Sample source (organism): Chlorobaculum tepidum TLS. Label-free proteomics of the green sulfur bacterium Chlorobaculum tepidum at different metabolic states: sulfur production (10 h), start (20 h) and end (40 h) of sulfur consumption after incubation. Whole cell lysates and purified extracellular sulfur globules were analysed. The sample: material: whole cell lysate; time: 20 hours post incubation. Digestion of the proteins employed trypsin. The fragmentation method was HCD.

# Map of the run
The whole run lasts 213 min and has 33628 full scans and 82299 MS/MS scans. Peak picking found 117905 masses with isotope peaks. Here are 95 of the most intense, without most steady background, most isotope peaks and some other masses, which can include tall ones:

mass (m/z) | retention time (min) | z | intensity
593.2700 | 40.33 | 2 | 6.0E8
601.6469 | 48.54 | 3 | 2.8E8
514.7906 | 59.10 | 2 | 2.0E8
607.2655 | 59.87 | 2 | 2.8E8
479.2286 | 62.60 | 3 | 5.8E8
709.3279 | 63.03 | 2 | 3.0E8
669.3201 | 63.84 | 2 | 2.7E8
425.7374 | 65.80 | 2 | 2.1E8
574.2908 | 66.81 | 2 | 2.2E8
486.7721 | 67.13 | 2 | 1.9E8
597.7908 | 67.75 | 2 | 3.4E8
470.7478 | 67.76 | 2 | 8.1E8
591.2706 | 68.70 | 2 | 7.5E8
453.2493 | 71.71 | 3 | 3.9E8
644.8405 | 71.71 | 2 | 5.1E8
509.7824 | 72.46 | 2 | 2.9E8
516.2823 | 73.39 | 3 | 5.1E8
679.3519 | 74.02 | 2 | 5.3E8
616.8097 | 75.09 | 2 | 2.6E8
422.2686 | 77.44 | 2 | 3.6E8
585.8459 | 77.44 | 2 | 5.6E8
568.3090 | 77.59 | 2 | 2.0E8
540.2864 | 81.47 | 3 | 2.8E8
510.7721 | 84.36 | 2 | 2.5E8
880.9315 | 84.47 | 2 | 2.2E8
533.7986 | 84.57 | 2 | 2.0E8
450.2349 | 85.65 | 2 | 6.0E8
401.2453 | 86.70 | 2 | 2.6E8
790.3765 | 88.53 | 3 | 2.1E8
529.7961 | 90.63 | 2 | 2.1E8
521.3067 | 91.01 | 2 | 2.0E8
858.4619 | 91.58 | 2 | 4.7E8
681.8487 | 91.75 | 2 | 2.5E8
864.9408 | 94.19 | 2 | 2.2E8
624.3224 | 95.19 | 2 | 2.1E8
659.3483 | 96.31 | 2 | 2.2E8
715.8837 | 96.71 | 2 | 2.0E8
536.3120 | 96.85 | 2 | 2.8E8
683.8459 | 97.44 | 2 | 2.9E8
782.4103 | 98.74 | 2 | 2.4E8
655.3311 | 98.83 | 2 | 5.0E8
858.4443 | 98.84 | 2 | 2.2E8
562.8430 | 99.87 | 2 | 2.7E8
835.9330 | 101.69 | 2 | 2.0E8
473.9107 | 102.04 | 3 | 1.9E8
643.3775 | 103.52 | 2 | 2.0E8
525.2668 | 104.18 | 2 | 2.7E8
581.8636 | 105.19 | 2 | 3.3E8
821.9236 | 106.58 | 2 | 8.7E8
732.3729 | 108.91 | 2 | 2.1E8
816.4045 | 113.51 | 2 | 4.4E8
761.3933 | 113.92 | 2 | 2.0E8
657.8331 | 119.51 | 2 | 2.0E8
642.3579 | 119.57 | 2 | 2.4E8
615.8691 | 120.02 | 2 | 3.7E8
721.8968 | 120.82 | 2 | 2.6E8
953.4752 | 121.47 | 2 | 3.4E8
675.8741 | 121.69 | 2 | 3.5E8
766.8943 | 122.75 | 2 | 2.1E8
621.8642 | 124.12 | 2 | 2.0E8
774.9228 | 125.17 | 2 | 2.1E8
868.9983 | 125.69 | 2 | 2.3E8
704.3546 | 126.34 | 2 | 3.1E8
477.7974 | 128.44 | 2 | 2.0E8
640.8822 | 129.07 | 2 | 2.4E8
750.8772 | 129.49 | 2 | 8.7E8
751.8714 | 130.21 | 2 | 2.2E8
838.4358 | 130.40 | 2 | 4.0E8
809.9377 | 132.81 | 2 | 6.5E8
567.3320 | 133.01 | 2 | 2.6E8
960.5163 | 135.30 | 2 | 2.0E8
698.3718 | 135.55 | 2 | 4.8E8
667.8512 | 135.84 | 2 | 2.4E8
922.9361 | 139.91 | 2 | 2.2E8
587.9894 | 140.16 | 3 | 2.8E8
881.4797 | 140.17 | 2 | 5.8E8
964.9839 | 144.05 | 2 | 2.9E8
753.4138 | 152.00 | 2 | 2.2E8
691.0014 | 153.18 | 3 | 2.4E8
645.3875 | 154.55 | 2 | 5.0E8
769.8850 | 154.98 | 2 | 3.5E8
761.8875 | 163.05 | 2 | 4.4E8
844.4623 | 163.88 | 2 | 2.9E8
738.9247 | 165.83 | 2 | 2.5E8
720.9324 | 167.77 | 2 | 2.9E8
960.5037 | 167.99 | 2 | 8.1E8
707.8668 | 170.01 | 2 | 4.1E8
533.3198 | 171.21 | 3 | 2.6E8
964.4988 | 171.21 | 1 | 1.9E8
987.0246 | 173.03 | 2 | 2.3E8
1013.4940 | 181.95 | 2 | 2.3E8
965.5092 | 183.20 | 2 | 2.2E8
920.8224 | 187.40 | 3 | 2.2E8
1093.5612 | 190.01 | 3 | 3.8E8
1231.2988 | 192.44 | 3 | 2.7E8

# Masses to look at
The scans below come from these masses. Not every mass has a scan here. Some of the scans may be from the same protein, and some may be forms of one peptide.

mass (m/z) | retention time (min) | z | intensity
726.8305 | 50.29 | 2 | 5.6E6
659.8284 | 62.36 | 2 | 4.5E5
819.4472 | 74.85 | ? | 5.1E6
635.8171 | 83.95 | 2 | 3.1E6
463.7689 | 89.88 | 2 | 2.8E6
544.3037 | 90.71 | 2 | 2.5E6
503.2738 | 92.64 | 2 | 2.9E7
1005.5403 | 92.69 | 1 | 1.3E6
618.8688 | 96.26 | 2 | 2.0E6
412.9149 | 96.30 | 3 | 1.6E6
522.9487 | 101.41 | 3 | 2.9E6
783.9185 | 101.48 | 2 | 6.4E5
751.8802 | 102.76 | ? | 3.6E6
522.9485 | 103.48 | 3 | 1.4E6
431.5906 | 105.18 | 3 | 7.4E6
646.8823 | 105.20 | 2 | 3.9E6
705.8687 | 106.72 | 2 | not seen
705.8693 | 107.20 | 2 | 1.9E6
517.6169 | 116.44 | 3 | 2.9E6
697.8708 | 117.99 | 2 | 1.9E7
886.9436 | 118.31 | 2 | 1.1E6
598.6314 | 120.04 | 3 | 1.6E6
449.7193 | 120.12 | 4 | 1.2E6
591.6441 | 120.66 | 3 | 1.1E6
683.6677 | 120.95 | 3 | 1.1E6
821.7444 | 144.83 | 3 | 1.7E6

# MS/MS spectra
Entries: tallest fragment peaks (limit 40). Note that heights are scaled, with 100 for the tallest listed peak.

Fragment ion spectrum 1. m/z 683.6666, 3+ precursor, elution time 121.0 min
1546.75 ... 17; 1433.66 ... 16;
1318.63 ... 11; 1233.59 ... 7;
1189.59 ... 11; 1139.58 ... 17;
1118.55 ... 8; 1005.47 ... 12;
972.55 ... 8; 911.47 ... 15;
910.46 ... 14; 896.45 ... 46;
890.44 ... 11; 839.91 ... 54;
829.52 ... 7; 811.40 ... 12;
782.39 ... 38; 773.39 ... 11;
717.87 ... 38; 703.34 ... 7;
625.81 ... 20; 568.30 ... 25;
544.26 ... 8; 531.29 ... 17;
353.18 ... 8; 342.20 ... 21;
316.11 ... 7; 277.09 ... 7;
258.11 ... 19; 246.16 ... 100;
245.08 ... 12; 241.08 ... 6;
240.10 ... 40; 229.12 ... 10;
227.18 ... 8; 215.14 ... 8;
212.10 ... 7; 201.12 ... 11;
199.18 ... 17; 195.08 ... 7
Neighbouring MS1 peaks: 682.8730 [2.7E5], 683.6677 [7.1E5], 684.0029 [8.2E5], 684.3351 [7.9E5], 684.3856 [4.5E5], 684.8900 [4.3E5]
Peak identities: 201.12 -> int. LD-28, 229.12 -> int. LD, 240.10 -> b2-18, 241.08 -> b2-17, 245.08 -> int. DE, 246.16 -> y2, 258.11 -> b2, 316.11 -> int. DEA, 342.20 -> int. LDL, 353.18 -> b3-18, 531.29 -> y5, 568.30 -> y10^2+, 625.81 -> y11^2+, 703.34 -> y7, 717.87 -> y13^2+, 773.39 -> y14-18^2+, 782.39 -> y14^2+, 839.91 -> y15^2+, 896.45 -> y16^2+, 1005.47 -> y9-17, 1118.55 -> y10-17, 1233.59 -> y11-17, 1546.75 -> y14-17
Top candidate: EQLDEALDLYRGDGIDAR
ID confidence: very strong, 99%
Could also be: -
Protein: Metal-binding protein (CT1336, Q8KCS7)

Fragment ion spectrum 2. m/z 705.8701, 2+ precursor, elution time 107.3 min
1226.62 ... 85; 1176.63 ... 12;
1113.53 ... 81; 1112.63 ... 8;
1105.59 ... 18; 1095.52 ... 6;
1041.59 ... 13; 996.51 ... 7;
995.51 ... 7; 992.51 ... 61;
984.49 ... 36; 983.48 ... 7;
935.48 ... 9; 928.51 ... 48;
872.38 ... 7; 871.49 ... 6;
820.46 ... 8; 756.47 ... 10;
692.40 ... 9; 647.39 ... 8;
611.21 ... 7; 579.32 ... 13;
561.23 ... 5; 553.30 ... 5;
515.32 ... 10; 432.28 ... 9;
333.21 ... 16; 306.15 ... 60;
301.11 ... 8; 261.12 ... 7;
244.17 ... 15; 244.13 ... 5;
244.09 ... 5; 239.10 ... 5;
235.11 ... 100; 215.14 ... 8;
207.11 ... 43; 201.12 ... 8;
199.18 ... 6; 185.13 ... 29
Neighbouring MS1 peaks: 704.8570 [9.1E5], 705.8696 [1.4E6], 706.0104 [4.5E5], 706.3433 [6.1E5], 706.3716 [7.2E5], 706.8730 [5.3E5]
Peak identities: 185.13 -> int. AL, 207.11 -> a2, 235.11 -> b2, 244.09 -> int. DQ, 301.11 -> int. GDQ, 306.15 -> b3, 333.21 -> y3, 432.28 -> y4, 515.32 -> y5-64, 553.30 -> y10^2+, 579.32 -> y5, 692.40 -> y6, 820.46 -> y7, 871.49 -> y8-64, 928.51 -> y9-64, 935.48 -> y8, 992.51 -> y9, 1041.59 -> y10-64, 1105.59 -> y10, 1112.63 -> y11-64, 1176.63 -> y11
Top candidate: YAALGDQIM[+15.9949]VSVK
ID confidence: very strong, 99%
Could also be: -
Protein: Large ribosomal subunit protein uL14 (rplN, Q8KAI2)

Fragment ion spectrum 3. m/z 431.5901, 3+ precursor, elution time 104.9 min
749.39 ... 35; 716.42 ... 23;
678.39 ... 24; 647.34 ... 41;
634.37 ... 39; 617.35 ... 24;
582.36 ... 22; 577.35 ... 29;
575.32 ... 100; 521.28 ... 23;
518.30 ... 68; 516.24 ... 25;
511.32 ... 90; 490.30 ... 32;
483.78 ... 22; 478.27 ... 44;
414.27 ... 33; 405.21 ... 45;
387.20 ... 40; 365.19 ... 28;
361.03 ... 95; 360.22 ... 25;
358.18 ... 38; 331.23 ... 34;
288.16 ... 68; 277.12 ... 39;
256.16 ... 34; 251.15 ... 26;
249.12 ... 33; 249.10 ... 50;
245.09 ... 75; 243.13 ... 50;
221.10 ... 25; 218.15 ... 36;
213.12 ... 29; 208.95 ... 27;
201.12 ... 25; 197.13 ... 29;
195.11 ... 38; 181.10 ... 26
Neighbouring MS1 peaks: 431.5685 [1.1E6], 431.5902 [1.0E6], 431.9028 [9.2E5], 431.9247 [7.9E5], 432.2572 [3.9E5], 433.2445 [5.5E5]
Peak identities: 243.13 -> y2-18, 483.78 -> y8^2+, 577.35 -> b5, 617.35 -> y5, 716.42 -> y6
Top candidate: VVQHLVKVEEL
ID confidence: strong, 90%
Could also be: -
Protein: Large ribosomal subunit protein uL30 (rpmD, Q8KAI9)

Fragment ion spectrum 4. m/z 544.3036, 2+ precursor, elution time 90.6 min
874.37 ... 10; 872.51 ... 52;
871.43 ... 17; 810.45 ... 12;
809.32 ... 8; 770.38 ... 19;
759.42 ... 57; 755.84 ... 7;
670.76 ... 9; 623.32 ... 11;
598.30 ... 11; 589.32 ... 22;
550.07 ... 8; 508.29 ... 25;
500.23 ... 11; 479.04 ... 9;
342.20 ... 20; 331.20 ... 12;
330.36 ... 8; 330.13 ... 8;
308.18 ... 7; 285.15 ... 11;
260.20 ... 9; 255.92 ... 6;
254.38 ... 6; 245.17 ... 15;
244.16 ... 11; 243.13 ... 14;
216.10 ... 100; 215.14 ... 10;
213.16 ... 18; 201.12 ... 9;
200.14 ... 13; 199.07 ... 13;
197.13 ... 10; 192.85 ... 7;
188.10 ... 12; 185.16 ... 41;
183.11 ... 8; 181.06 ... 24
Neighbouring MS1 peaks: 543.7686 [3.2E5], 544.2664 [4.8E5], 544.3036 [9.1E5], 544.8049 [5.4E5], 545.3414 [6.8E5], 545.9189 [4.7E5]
Peak identities: 188.10 -> a2, 199.07 -> b2-17, 216.10 -> b2, 260.20 -> y2, 330.13 -> int. AEE, 589.32 -> y5, 759.42 -> y7, 872.51 -> y8
Top candidate: SQIGIAEELK
ID confidence: strong, 90%
Could also be: -
Protein: Metal-binding protein (CT1336, Q8KCS7)
Likely interfering peptide: NTTFDLGYR/2 at m/z 543.77, with 508.29 -> y4, 623.32 -> y5, 770.38 -> y6, 871.43 -> y7

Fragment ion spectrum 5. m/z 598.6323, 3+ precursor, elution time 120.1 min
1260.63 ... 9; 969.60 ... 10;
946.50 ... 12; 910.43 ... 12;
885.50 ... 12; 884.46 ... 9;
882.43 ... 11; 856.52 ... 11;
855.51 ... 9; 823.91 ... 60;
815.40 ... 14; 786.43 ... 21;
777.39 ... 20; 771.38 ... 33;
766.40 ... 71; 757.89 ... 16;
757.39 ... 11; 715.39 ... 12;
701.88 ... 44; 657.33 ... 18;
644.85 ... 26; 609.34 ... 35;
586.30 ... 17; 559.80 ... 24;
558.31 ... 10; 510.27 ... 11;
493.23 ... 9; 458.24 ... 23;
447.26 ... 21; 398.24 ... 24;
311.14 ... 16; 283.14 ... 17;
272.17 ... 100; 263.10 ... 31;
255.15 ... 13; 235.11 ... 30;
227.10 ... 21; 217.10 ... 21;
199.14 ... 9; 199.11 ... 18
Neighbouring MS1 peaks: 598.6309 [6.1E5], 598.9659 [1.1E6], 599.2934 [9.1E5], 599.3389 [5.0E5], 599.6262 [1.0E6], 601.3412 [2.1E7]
Peak identities: -
Top candidate: unassigned

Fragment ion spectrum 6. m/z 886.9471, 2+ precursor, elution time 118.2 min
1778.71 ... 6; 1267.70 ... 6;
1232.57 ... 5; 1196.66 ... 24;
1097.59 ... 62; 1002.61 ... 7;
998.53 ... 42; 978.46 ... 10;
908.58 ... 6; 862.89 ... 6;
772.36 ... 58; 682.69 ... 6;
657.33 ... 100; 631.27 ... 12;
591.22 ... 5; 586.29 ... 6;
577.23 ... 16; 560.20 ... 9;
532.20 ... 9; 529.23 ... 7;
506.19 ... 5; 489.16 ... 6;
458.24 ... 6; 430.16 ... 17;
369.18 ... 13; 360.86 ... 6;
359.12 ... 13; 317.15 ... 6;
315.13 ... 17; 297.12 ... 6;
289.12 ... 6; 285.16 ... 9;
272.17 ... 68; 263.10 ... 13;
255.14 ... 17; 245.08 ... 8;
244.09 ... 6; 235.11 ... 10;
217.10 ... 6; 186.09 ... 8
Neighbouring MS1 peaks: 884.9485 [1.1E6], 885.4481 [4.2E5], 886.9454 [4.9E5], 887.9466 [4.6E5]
Peak identities: 186.09 -> int. NA, 235.11 -> a2, 244.09 -> int. EN, 245.08 -> int. DE, 255.14 -> y2-17, 263.10 -> b2, 272.17 -> y2, 285.16 -> int. NAV, 297.12 -> int. ENA-18, 315.13 -> int. ENA, 359.12 -> int. DEN, 430.16 -> int. DENA, 458.24 -> y4, 489.16 -> b4-17, 506.19 -> b4, 560.20 -> b5-17, 577.23 -> b5, 586.29 -> y5, 657.33 -> y6, 772.36 -> y7, 998.53 -> y9, 1097.59 -> y10, 1196.66 -> y11, 1267.70 -> y12
Top candidate: FDENAVVLLN[+0.9840]AQGEPR
ID confidence: very strong, 99%
Could also be: -
Protein: Large ribosomal subunit protein uL14 (rplN, Q8KAI2)

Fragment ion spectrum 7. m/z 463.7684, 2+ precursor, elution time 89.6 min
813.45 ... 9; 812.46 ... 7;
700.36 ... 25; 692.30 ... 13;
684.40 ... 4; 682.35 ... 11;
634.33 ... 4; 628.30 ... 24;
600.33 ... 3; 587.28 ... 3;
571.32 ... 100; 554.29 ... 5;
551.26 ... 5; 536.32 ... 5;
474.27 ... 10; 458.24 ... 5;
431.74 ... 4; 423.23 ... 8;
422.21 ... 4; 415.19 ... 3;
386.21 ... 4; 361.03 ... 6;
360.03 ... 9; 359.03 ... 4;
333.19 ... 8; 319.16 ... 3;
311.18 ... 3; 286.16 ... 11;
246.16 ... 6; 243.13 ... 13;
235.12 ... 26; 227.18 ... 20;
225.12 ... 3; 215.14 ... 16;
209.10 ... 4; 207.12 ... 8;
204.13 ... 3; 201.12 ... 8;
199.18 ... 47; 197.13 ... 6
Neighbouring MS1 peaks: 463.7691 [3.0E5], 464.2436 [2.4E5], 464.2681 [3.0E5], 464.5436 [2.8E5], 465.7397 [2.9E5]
Peak identities: 199.18 -> a2, 227.18 -> b2, 243.13 -> y2-18, 286.16 -> y5^2+, 311.18 -> int. PGR, 474.27 -> y4, 554.29 -> y5-17, 571.32 -> y5, 682.35 -> y6-18, 700.36 -> y6, 813.45 -> y7
Top candidate: LLEPGREL
ID confidence: very strong, 99%
Could also be: -
Protein: Metal-binding protein (CT1336, Q8KCS7)

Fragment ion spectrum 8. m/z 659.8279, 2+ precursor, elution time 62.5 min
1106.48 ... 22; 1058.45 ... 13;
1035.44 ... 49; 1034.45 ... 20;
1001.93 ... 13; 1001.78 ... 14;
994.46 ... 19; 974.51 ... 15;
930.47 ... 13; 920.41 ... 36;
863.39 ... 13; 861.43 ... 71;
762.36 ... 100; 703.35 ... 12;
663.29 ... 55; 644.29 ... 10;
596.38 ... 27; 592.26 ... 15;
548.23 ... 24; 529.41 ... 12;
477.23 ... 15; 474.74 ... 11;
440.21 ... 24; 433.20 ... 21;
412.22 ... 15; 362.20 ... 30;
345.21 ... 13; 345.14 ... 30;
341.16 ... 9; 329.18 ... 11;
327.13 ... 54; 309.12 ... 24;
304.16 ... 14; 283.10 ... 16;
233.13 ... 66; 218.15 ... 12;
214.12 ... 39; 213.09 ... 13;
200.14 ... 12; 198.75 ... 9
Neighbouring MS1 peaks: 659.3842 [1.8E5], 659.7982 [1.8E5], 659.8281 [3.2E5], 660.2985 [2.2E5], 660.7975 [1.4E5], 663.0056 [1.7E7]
Peak identities: 200.14 -> y2-18, 213.09 -> b2-18, 218.15 -> y2, 327.13 -> b3-18, 329.18 -> int. TNL, 345.14 -> b3, 362.20 -> y4, 440.21 -> b4-18, 477.23 -> y5, 592.26 -> y6, 663.29 -> y7, 762.36 -> y8, 861.43 -> y9, 974.51 -> y10
Top candidate: ETNLVVADN[+0.9840]SGAK
ID confidence: very strong, 99%
Could also be: -
Protein: Large ribosomal subunit protein uL14 (rplN, Q8KAI2)

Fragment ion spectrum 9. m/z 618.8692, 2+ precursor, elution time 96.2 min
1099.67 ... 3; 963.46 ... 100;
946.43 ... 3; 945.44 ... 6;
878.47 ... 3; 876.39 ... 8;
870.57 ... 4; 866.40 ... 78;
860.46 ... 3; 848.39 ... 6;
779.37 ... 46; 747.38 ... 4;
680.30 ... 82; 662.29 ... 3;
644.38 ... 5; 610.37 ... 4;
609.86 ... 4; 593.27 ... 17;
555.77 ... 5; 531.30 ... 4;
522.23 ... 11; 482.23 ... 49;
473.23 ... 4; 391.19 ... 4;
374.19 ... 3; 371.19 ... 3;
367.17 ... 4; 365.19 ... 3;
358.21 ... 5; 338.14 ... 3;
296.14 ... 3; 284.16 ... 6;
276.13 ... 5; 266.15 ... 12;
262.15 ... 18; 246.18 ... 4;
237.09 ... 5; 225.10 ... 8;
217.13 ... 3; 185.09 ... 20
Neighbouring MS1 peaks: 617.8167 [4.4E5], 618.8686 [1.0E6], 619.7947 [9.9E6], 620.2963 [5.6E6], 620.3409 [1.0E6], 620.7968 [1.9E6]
Peak identities: 225.10 -> b2, 246.18 -> y2, 296.14 -> b3, 367.17 -> b4, 374.19 -> b8-18^2+, 609.86 -> prec-18^2+, 610.37 -> prec-18^2+ isotope, 747.38 -> b8-18, 860.46 -> b9-18, 870.57 -> y8, 878.47 -> b9, 1099.67 -> y11
Top candidate: HSAAPVTTLIVK
ID confidence: strong, 90%
Could also be: -
Protein: Metal-binding protein (CT1336, Q8KCS7)
Likely interfering peptide: AGFPSVSAMESR/2 at m/z 619.80, with 262.15 -> y2, 276.13 -> b3, 391.19 -> y3, 522.23 -> y4, 593.27 -> y5, 680.30 -> y6, 779.37 -> y7, 848.39 -> b9, 866.40 -> y8, 963.46 -> y9

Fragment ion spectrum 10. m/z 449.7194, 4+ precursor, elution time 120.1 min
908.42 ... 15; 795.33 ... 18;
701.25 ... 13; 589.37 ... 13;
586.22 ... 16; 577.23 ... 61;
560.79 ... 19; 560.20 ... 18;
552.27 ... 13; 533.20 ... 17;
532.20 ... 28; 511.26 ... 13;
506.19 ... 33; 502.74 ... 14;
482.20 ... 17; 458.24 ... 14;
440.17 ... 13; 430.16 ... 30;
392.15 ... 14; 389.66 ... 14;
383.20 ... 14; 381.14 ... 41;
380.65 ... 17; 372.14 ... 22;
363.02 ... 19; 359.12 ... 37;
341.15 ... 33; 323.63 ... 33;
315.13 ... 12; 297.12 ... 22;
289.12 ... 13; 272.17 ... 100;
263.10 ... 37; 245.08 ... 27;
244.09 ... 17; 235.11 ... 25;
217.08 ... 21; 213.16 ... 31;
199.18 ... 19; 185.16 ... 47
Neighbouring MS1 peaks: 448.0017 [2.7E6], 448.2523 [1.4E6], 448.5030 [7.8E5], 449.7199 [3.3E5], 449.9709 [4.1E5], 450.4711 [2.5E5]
Against scan 6, the neutral mass is about 22.97 Da heavier. Recurring here: scan 6's b2, b4, b5 and y2. Shifted by that mass: scan 6's y7 to 795.33.
Peak identities: 185.16 -> int. VL-28, 213.16 -> int. VL, 217.08 -> int. DE-28, 235.11 -> a2, 244.09 -> int. EN, 245.08 -> int. DE, 263.10 -> b2, 272.17 -> y2, 297.12 -> y5-17^2+, 315.13 -> int. ENA, 341.15 -> y6^2+, 359.12 -> int. DEN, 389.66 -> y7-17^2+, 392.15 -> b3, 430.16 -> int. DENA, 482.20 -> y4, 502.74 -> y9-17^2+, 506.19 -> b4, 511.26 -> y9^2+, 552.27 -> y10-17^2+, 560.20 -> b5-17, 560.79 -> y10^2+, 577.23 -> b5, 795.33 -> y7, 908.42 -> y8
Top candidate: FDENAVVLLNAQGEPR with an aluminium ion in place of three protons (+23.958 Da); the site is not settled
ID confidence: strong, 90%
Could also be: -
Protein: Large ribosomal subunit protein uL14 (rplN, Q8KAI2)

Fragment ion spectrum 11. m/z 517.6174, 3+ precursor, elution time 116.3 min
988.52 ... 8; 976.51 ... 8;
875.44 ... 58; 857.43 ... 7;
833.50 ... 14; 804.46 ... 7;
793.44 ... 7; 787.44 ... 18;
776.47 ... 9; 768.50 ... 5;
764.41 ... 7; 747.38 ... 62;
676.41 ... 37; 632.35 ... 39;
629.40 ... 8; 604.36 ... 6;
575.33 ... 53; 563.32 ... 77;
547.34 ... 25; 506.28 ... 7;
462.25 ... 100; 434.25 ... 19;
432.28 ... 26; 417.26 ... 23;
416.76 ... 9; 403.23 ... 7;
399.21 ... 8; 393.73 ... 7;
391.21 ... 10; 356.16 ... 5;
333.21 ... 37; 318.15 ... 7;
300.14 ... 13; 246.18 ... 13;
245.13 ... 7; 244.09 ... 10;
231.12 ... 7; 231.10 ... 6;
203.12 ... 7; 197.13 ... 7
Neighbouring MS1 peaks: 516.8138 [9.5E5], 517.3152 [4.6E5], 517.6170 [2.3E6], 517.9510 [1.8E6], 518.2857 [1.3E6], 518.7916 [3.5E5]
Peak identities: 203.12 -> int. MV-28, 231.12 -> int. MV, 244.09 -> int. DQ, 245.13 -> int. IM, 246.18 -> y2, 300.14 -> int. MVS-18, 318.15 -> int. MVS, 333.21 -> y3, 391.21 -> b3, 393.73 -> y7-18^2+, 432.28 -> y4, 434.25 -> a4, 462.25 -> b4, 547.34 -> a5, 563.32 -> y5, 575.33 -> b5, 604.36 -> a6, 632.35 -> b6, 676.41 -> y6, 747.38 -> b7, 787.44 -> y7-17, 804.46 -> y7, 857.43 -> b8-18, 875.44 -> b8, 976.51 -> y9, 988.52 -> b9
Top candidate: RYAALGDQIMVSVK
ID confidence: very strong, 99%
Could also be: -
Protein: Large ribosomal subunit protein uL14 (rplN, Q8KAI2)

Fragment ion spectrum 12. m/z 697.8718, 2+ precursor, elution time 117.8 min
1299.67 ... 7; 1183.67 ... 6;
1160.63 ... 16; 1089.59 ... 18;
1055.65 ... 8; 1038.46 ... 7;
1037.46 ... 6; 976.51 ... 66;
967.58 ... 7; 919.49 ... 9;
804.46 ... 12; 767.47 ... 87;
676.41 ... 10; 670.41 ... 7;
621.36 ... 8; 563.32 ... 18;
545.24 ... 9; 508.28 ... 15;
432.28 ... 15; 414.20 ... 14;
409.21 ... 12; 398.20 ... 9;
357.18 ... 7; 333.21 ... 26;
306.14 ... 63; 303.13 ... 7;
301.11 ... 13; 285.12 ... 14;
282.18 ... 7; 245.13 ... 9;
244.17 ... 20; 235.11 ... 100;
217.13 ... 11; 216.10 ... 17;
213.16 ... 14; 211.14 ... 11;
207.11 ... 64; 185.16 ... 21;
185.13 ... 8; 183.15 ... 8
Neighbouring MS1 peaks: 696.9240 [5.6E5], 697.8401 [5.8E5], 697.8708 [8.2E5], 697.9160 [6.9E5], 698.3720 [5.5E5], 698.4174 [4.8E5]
Relative to scan 2, the neutral mass is about 16.00 Da lighter. Shared peaks include scan 2's b2, b3, y3 and y4. Moved by the same mass: scan 2's y5 to 563.32, y6 to 676.41, y7 to 804.46, y8 to 919.49, y9 to 976.51.
Peak identities: 185.13 -> int. AL, 207.11 -> a2, 235.11 -> b2, 301.11 -> int. GDQ, 306.14 -> b3, 333.21 -> y3, 357.18 -> int. DQI, 414.20 -> int. LGDQ, 432.28 -> y4, 563.32 -> y5, 676.41 -> y6, 804.46 -> y7, 919.49 -> y8, 976.51 -> y9, 1089.59 -> y10, 1160.63 -> y11
Top candidate: YAALGDQIMVSVK
ID confidence: very strong, 99%
Could also be: -
Protein: Large ribosomal subunit protein uL14 (rplN, Q8KAI2)

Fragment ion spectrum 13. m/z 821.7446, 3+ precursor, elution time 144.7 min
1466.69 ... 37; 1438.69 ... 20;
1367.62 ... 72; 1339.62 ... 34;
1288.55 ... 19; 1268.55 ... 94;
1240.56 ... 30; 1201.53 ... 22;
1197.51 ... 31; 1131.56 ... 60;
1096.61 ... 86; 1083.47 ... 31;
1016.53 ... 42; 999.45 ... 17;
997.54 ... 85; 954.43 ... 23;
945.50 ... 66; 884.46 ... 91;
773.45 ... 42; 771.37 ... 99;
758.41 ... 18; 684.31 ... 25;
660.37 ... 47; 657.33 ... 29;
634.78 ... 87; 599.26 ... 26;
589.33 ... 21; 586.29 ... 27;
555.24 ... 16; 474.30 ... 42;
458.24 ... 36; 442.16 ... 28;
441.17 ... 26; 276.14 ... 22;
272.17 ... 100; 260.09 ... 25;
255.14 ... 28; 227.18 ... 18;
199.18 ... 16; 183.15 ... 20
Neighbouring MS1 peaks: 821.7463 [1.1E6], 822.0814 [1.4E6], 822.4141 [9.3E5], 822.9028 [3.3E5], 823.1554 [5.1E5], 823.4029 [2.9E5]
Against scan 6, the neutral mass is about 690.33 Da heavier. The peaks in common include that scan's y2, y4, y5 and y6.
Peak identities: 199.18 -> int. LL-28, 227.18 -> int. LL, 255.14 -> y2-17, 260.09 -> b3, 272.17 -> y2, 458.24 -> y4, 586.29 -> y5, 599.26 -> b10^2+, 634.78 -> b11^2+, 657.33 -> y6, 684.31 -> b12^2+, 771.37 -> y7, 884.46 -> y8, 954.43 -> b8, 997.54 -> y9, 1083.47 -> b9, 1096.61 -> y10, 1197.51 -> b10, 1240.56 -> a11, 1268.55 -> b11, 1339.62 -> a12, 1367.62 -> b12, 1438.69 -> a13, 1466.69 -> b13
Top candidate: DGSYIRFDENAVVLLNAQGEPR
ID confidence: very strong, 99%
Could also be: -
Protein: Large ribosomal subunit protein uL14 (rplN, Q8KAI2)

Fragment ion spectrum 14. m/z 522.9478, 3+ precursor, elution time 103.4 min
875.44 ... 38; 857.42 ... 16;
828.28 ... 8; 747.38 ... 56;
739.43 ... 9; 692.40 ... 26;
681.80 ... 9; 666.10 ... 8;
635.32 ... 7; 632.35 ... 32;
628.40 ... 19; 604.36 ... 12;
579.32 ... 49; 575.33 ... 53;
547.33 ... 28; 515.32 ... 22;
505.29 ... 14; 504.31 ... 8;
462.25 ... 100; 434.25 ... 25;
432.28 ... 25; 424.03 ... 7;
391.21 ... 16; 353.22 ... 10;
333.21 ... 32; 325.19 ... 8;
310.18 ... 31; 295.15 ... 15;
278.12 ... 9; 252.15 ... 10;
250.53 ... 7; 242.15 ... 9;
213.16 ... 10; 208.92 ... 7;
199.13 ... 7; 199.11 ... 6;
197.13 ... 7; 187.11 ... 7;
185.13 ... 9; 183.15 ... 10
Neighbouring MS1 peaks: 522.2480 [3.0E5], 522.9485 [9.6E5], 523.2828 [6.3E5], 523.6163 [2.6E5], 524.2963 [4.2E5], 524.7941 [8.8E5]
Against scan 11, the neutral mass is about 15.99 Da heavier. The peaks in common include that scan's b3, b4, b5, b6, b7, b8, y3 and y4. Shifted by that mass: scan 11's y5 to 579.32, y6 to 692.40.
Peak identities: 185.13 -> int. AL, 187.11 -> int. VS, 242.15 -> int. QI, 333.21 -> y3, 391.21 -> b3, 432.28 -> y4, 434.25 -> a4, 462.25 -> b4, 515.32 -> y5-64, 547.33 -> a5, 575.33 -> b5, 579.32 -> y5, 604.36 -> a6, 628.40 -> y6-64, 632.35 -> b6, 692.40 -> y6, 747.38 -> b7, 857.42 -> b8-18, 875.44 -> b8
Top candidate: RYAALGDQIM[+15.9949]VSVK
ID confidence: very strong, 99%
Could also be: -
Protein: Large ribosomal subunit protein uL14 (rplN, Q8KAI2)

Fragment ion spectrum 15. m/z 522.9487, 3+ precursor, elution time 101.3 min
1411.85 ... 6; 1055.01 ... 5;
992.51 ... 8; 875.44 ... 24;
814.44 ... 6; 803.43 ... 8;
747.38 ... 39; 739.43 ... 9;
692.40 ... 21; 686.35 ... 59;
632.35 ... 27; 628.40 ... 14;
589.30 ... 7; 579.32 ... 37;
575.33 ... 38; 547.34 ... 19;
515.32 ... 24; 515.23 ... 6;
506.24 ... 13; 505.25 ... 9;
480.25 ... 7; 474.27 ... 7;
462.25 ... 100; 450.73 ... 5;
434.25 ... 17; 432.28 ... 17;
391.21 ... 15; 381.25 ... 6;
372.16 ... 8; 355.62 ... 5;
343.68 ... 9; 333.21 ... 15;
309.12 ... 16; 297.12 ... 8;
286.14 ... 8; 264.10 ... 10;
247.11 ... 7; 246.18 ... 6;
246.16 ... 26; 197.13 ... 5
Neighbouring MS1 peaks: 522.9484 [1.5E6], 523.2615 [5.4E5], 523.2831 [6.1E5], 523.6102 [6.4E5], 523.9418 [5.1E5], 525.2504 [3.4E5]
Same precursor as scan 14, but 2 min earlier. Recurring here: scan 14's b5, b6, b7, b8, y3, y4, y5 and y6.
Peak identities: 246.18 -> y2, 247.11 -> int. M[+15.9949]V, 286.14 -> int. LGD, 333.21 -> y3, 391.21 -> b3, 432.28 -> y4, 434.25 -> a4, 462.25 -> b4, 515.32 -> y5-64, 547.34 -> a5, 575.33 -> b5, 579.32 -> y5, 628.40 -> y6-64, 632.35 -> b6, 692.40 -> y6, 747.38 -> b7, 803.43 -> y7-17, 875.44 -> b8, 992.51 -> y9
Top candidate: RYAALGDQIM[+15.9949]VSVK
ID confidence: very strong, 99%
Could also be: -
Protein: Large ribosomal subunit protein uL14 (rplN, Q8KAI2)

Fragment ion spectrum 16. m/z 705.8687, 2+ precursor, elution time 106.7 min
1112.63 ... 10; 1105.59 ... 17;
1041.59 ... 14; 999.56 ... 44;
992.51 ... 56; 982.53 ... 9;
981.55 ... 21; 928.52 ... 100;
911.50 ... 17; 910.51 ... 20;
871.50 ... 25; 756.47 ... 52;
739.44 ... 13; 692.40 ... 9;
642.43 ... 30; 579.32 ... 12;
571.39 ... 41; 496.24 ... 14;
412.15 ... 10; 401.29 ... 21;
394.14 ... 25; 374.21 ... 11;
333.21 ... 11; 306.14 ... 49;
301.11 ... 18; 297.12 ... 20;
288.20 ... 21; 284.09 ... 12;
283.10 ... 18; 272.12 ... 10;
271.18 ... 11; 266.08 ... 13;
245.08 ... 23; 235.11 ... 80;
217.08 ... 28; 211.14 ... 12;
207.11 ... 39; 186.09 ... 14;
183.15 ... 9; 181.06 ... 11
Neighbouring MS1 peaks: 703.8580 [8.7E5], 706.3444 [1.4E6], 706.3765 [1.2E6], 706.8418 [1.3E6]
The same precursor as scan 2. The peaks in common include that scan's b2, b3, y3, y5, y6, y9 and y10.
Peak identities: 207.11 -> a2, 235.11 -> b2, 301.11 -> int. GDQ, 306.14 -> b3, 333.21 -> y3, 579.32 -> y5, 692.40 -> y6, 992.51 -> y9, 1041.59 -> y10-64, 1105.59 -> y10, 1112.63 -> y11-64
Top candidate: YAALGDQIM[+15.9949]VSVK
ID confidence: very strong, 99%
Could also be: -
Protein: Large ribosomal subunit protein uL14 (rplN, Q8KAI2)

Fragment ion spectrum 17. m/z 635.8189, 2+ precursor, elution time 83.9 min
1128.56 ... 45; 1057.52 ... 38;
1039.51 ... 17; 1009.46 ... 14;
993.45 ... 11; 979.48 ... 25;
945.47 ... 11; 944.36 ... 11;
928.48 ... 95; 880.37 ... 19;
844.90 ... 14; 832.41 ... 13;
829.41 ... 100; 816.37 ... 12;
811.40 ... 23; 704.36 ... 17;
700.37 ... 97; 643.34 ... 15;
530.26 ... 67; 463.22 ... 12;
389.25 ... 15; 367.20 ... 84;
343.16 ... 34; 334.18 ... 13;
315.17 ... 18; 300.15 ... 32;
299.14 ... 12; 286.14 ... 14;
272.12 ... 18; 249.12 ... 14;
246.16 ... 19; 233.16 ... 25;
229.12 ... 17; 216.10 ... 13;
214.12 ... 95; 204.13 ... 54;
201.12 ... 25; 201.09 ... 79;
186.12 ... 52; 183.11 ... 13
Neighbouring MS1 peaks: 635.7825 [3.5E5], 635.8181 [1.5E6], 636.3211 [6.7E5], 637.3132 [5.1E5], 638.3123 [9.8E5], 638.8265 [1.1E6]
Peak identities: 186.12 -> a3, 201.09 -> int. AE, 201.12 -> int. EV-28, 204.13 -> y2, 214.12 -> b3, 229.12 -> int. EV, 272.12 -> int. AAE, 286.14 -> int. VEG, 300.15 -> int. AEV, 315.17 -> a4, 334.18 -> int. GLY, 343.16 -> b4, 367.20 -> y3, 463.22 -> int. EGLY, 530.26 -> y4, 643.34 -> y5, 700.37 -> y6, 811.40 -> y7-18, 829.41 -> y7, 928.48 -> y8, 1039.51 -> y9-18, 1057.52 -> y9, 1128.56 -> y10
Top candidate: AAAEVEGLYYGK
ID confidence: very strong, 99%
Could also be: -
Protein: Metal-binding protein (CT1336, Q8KCS7)

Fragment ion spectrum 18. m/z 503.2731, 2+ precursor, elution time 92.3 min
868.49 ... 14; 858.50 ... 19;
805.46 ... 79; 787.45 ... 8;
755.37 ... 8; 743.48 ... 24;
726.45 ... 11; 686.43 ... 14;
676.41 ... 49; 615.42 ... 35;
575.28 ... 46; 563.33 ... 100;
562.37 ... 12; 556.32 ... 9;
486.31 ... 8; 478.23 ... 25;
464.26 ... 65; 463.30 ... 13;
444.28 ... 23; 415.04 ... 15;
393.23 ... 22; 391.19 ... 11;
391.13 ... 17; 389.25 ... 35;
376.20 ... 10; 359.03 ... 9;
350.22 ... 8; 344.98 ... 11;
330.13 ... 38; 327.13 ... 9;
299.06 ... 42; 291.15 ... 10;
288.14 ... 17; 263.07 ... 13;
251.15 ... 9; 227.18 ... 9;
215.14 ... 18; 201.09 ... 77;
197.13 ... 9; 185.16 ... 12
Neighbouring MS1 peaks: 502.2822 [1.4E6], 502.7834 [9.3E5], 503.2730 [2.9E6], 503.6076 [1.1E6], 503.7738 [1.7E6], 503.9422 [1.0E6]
Peak identities: 201.09 -> b2, 330.13 -> b3, 376.20 -> y3-17, 393.23 -> y3, 464.26 -> y4, 563.33 -> y5, 676.41 -> y6, 787.45 -> y7-18, 805.46 -> y7
Top candidate: AEEIVAFAR
ID confidence: very strong, 99%
Could also be: -
Protein: Metal-binding protein (CT1336, Q8KCS7)
Likely interfering peptide: M[+15.9949]DQLITLR/2 at m/z 503.27, with 263.07 -> b2, 389.25 -> y3, 391.13 -> b3, 615.42 -> y5, 743.48 -> y6, 858.50 -> y7

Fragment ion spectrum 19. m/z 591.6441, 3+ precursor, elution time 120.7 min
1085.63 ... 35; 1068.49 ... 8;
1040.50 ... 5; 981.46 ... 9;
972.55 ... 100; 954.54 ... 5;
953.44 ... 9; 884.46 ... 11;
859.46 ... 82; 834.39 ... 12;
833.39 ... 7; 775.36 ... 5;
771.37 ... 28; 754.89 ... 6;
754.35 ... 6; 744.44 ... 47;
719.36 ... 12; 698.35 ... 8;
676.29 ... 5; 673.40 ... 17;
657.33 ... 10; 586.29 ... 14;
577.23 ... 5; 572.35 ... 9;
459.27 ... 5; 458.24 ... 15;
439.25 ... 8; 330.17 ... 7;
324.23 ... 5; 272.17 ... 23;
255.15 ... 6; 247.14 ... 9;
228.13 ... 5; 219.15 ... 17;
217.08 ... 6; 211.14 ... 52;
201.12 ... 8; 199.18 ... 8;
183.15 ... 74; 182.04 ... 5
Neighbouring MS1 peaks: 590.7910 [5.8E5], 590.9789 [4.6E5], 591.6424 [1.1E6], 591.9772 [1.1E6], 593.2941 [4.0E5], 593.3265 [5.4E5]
Peak identities: 255.15 -> y2-17, 272.17 -> y2, 458.24 -> y4, 577.23 -> b5, 586.29 -> y5, 657.33 -> y6, 676.29 -> b6, 754.35 -> y7-17, 771.37 -> y7, 775.36 -> b7, 884.46 -> y8
Top candidate: FDENAVVLLNAQGEPR at M+1
ID confidence: strong, 90%
Could also be: -
Protein: Large ribosomal subunit protein uL14 (rplN, Q8KAI2)

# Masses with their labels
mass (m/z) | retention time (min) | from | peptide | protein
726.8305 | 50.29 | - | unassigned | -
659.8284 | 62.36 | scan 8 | ETNLVVADN[+0.9840]SGAK | rplN
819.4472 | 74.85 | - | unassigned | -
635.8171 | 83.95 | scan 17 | AAAEVEGLYYGK | Metal-binding protein (Q8KCS7)
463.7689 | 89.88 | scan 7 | LLEPGREL | Metal-binding protein (Q8KCS7)
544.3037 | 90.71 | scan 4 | SQIGIAEELK | Metal-binding protein (Q8KCS7)
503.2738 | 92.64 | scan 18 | AEEIVAFAR | Metal-binding protein (Q8KCS7)
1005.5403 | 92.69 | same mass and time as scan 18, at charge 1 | AEEIVAFAR | Metal-binding protein (Q8KCS7)
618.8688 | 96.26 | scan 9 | HSAAPVTTLIVK | Metal-binding protein (Q8KCS7)
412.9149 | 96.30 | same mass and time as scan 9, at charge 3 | HSAAPVTTLIVK | Metal-binding protein (Q8KCS7)
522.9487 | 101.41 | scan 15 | RYAALGDQIM[+15.9949]VSVK | rplN
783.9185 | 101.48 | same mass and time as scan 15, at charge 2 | RYAALGDQIM[+15.9949]VSVK | rplN
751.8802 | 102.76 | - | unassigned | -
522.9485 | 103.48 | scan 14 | RYAALGDQIM[+15.9949]VSVK | rplN
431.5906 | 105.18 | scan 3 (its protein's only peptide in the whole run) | VVQHLVKVEEL | rpmD (rests on one peptide)
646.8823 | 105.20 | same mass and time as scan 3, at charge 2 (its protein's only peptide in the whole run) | VVQHLVKVEEL | rpmD (rests on one peptide)
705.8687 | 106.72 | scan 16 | YAALGDQIM[+15.9949]VSVK | rplN
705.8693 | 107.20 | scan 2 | YAALGDQIM[+15.9949]VSVK | rplN
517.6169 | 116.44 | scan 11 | RYAALGDQIMVSVK | rplN
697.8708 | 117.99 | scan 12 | YAALGDQIMVSVK | rplN
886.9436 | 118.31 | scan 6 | FDENAVVLLN[+0.9840]AQGEPR | rplN
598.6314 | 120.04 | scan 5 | unassigned | -
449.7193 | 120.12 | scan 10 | FDENAVVLLNAQGEPR plus an aluminium ion in place of three protons (+23.958 Da), site not determined | rplN
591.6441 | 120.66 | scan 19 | FDENAVVLLNAQGEPR at M+1 | rplN
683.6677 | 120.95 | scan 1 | EQLDEALDLYRGDGIDAR | Metal-binding protein (Q8KCS7)
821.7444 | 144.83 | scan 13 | DGSYIRFDENAVVLLNAQGEPR | rplN

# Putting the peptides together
- Scans 1, 4, 7, 9, 17 and 18: 6 peptides of Metal-binding protein (CT1336, Q8KCS7). These scans cover residues 17-34, 38-49, 53-61, 107-116, 159-170 and 192-199 of its 199 residues.
- Scans 2, 6, 8, 10, 11, 12, 13, 14, 15, 16 and 19: 5 peptides of Large ribosomal subunit protein uL14 (rplN, Q8KAI2). These scans cover residues 5-17, 31-44 and 73-94 of its 122 residues.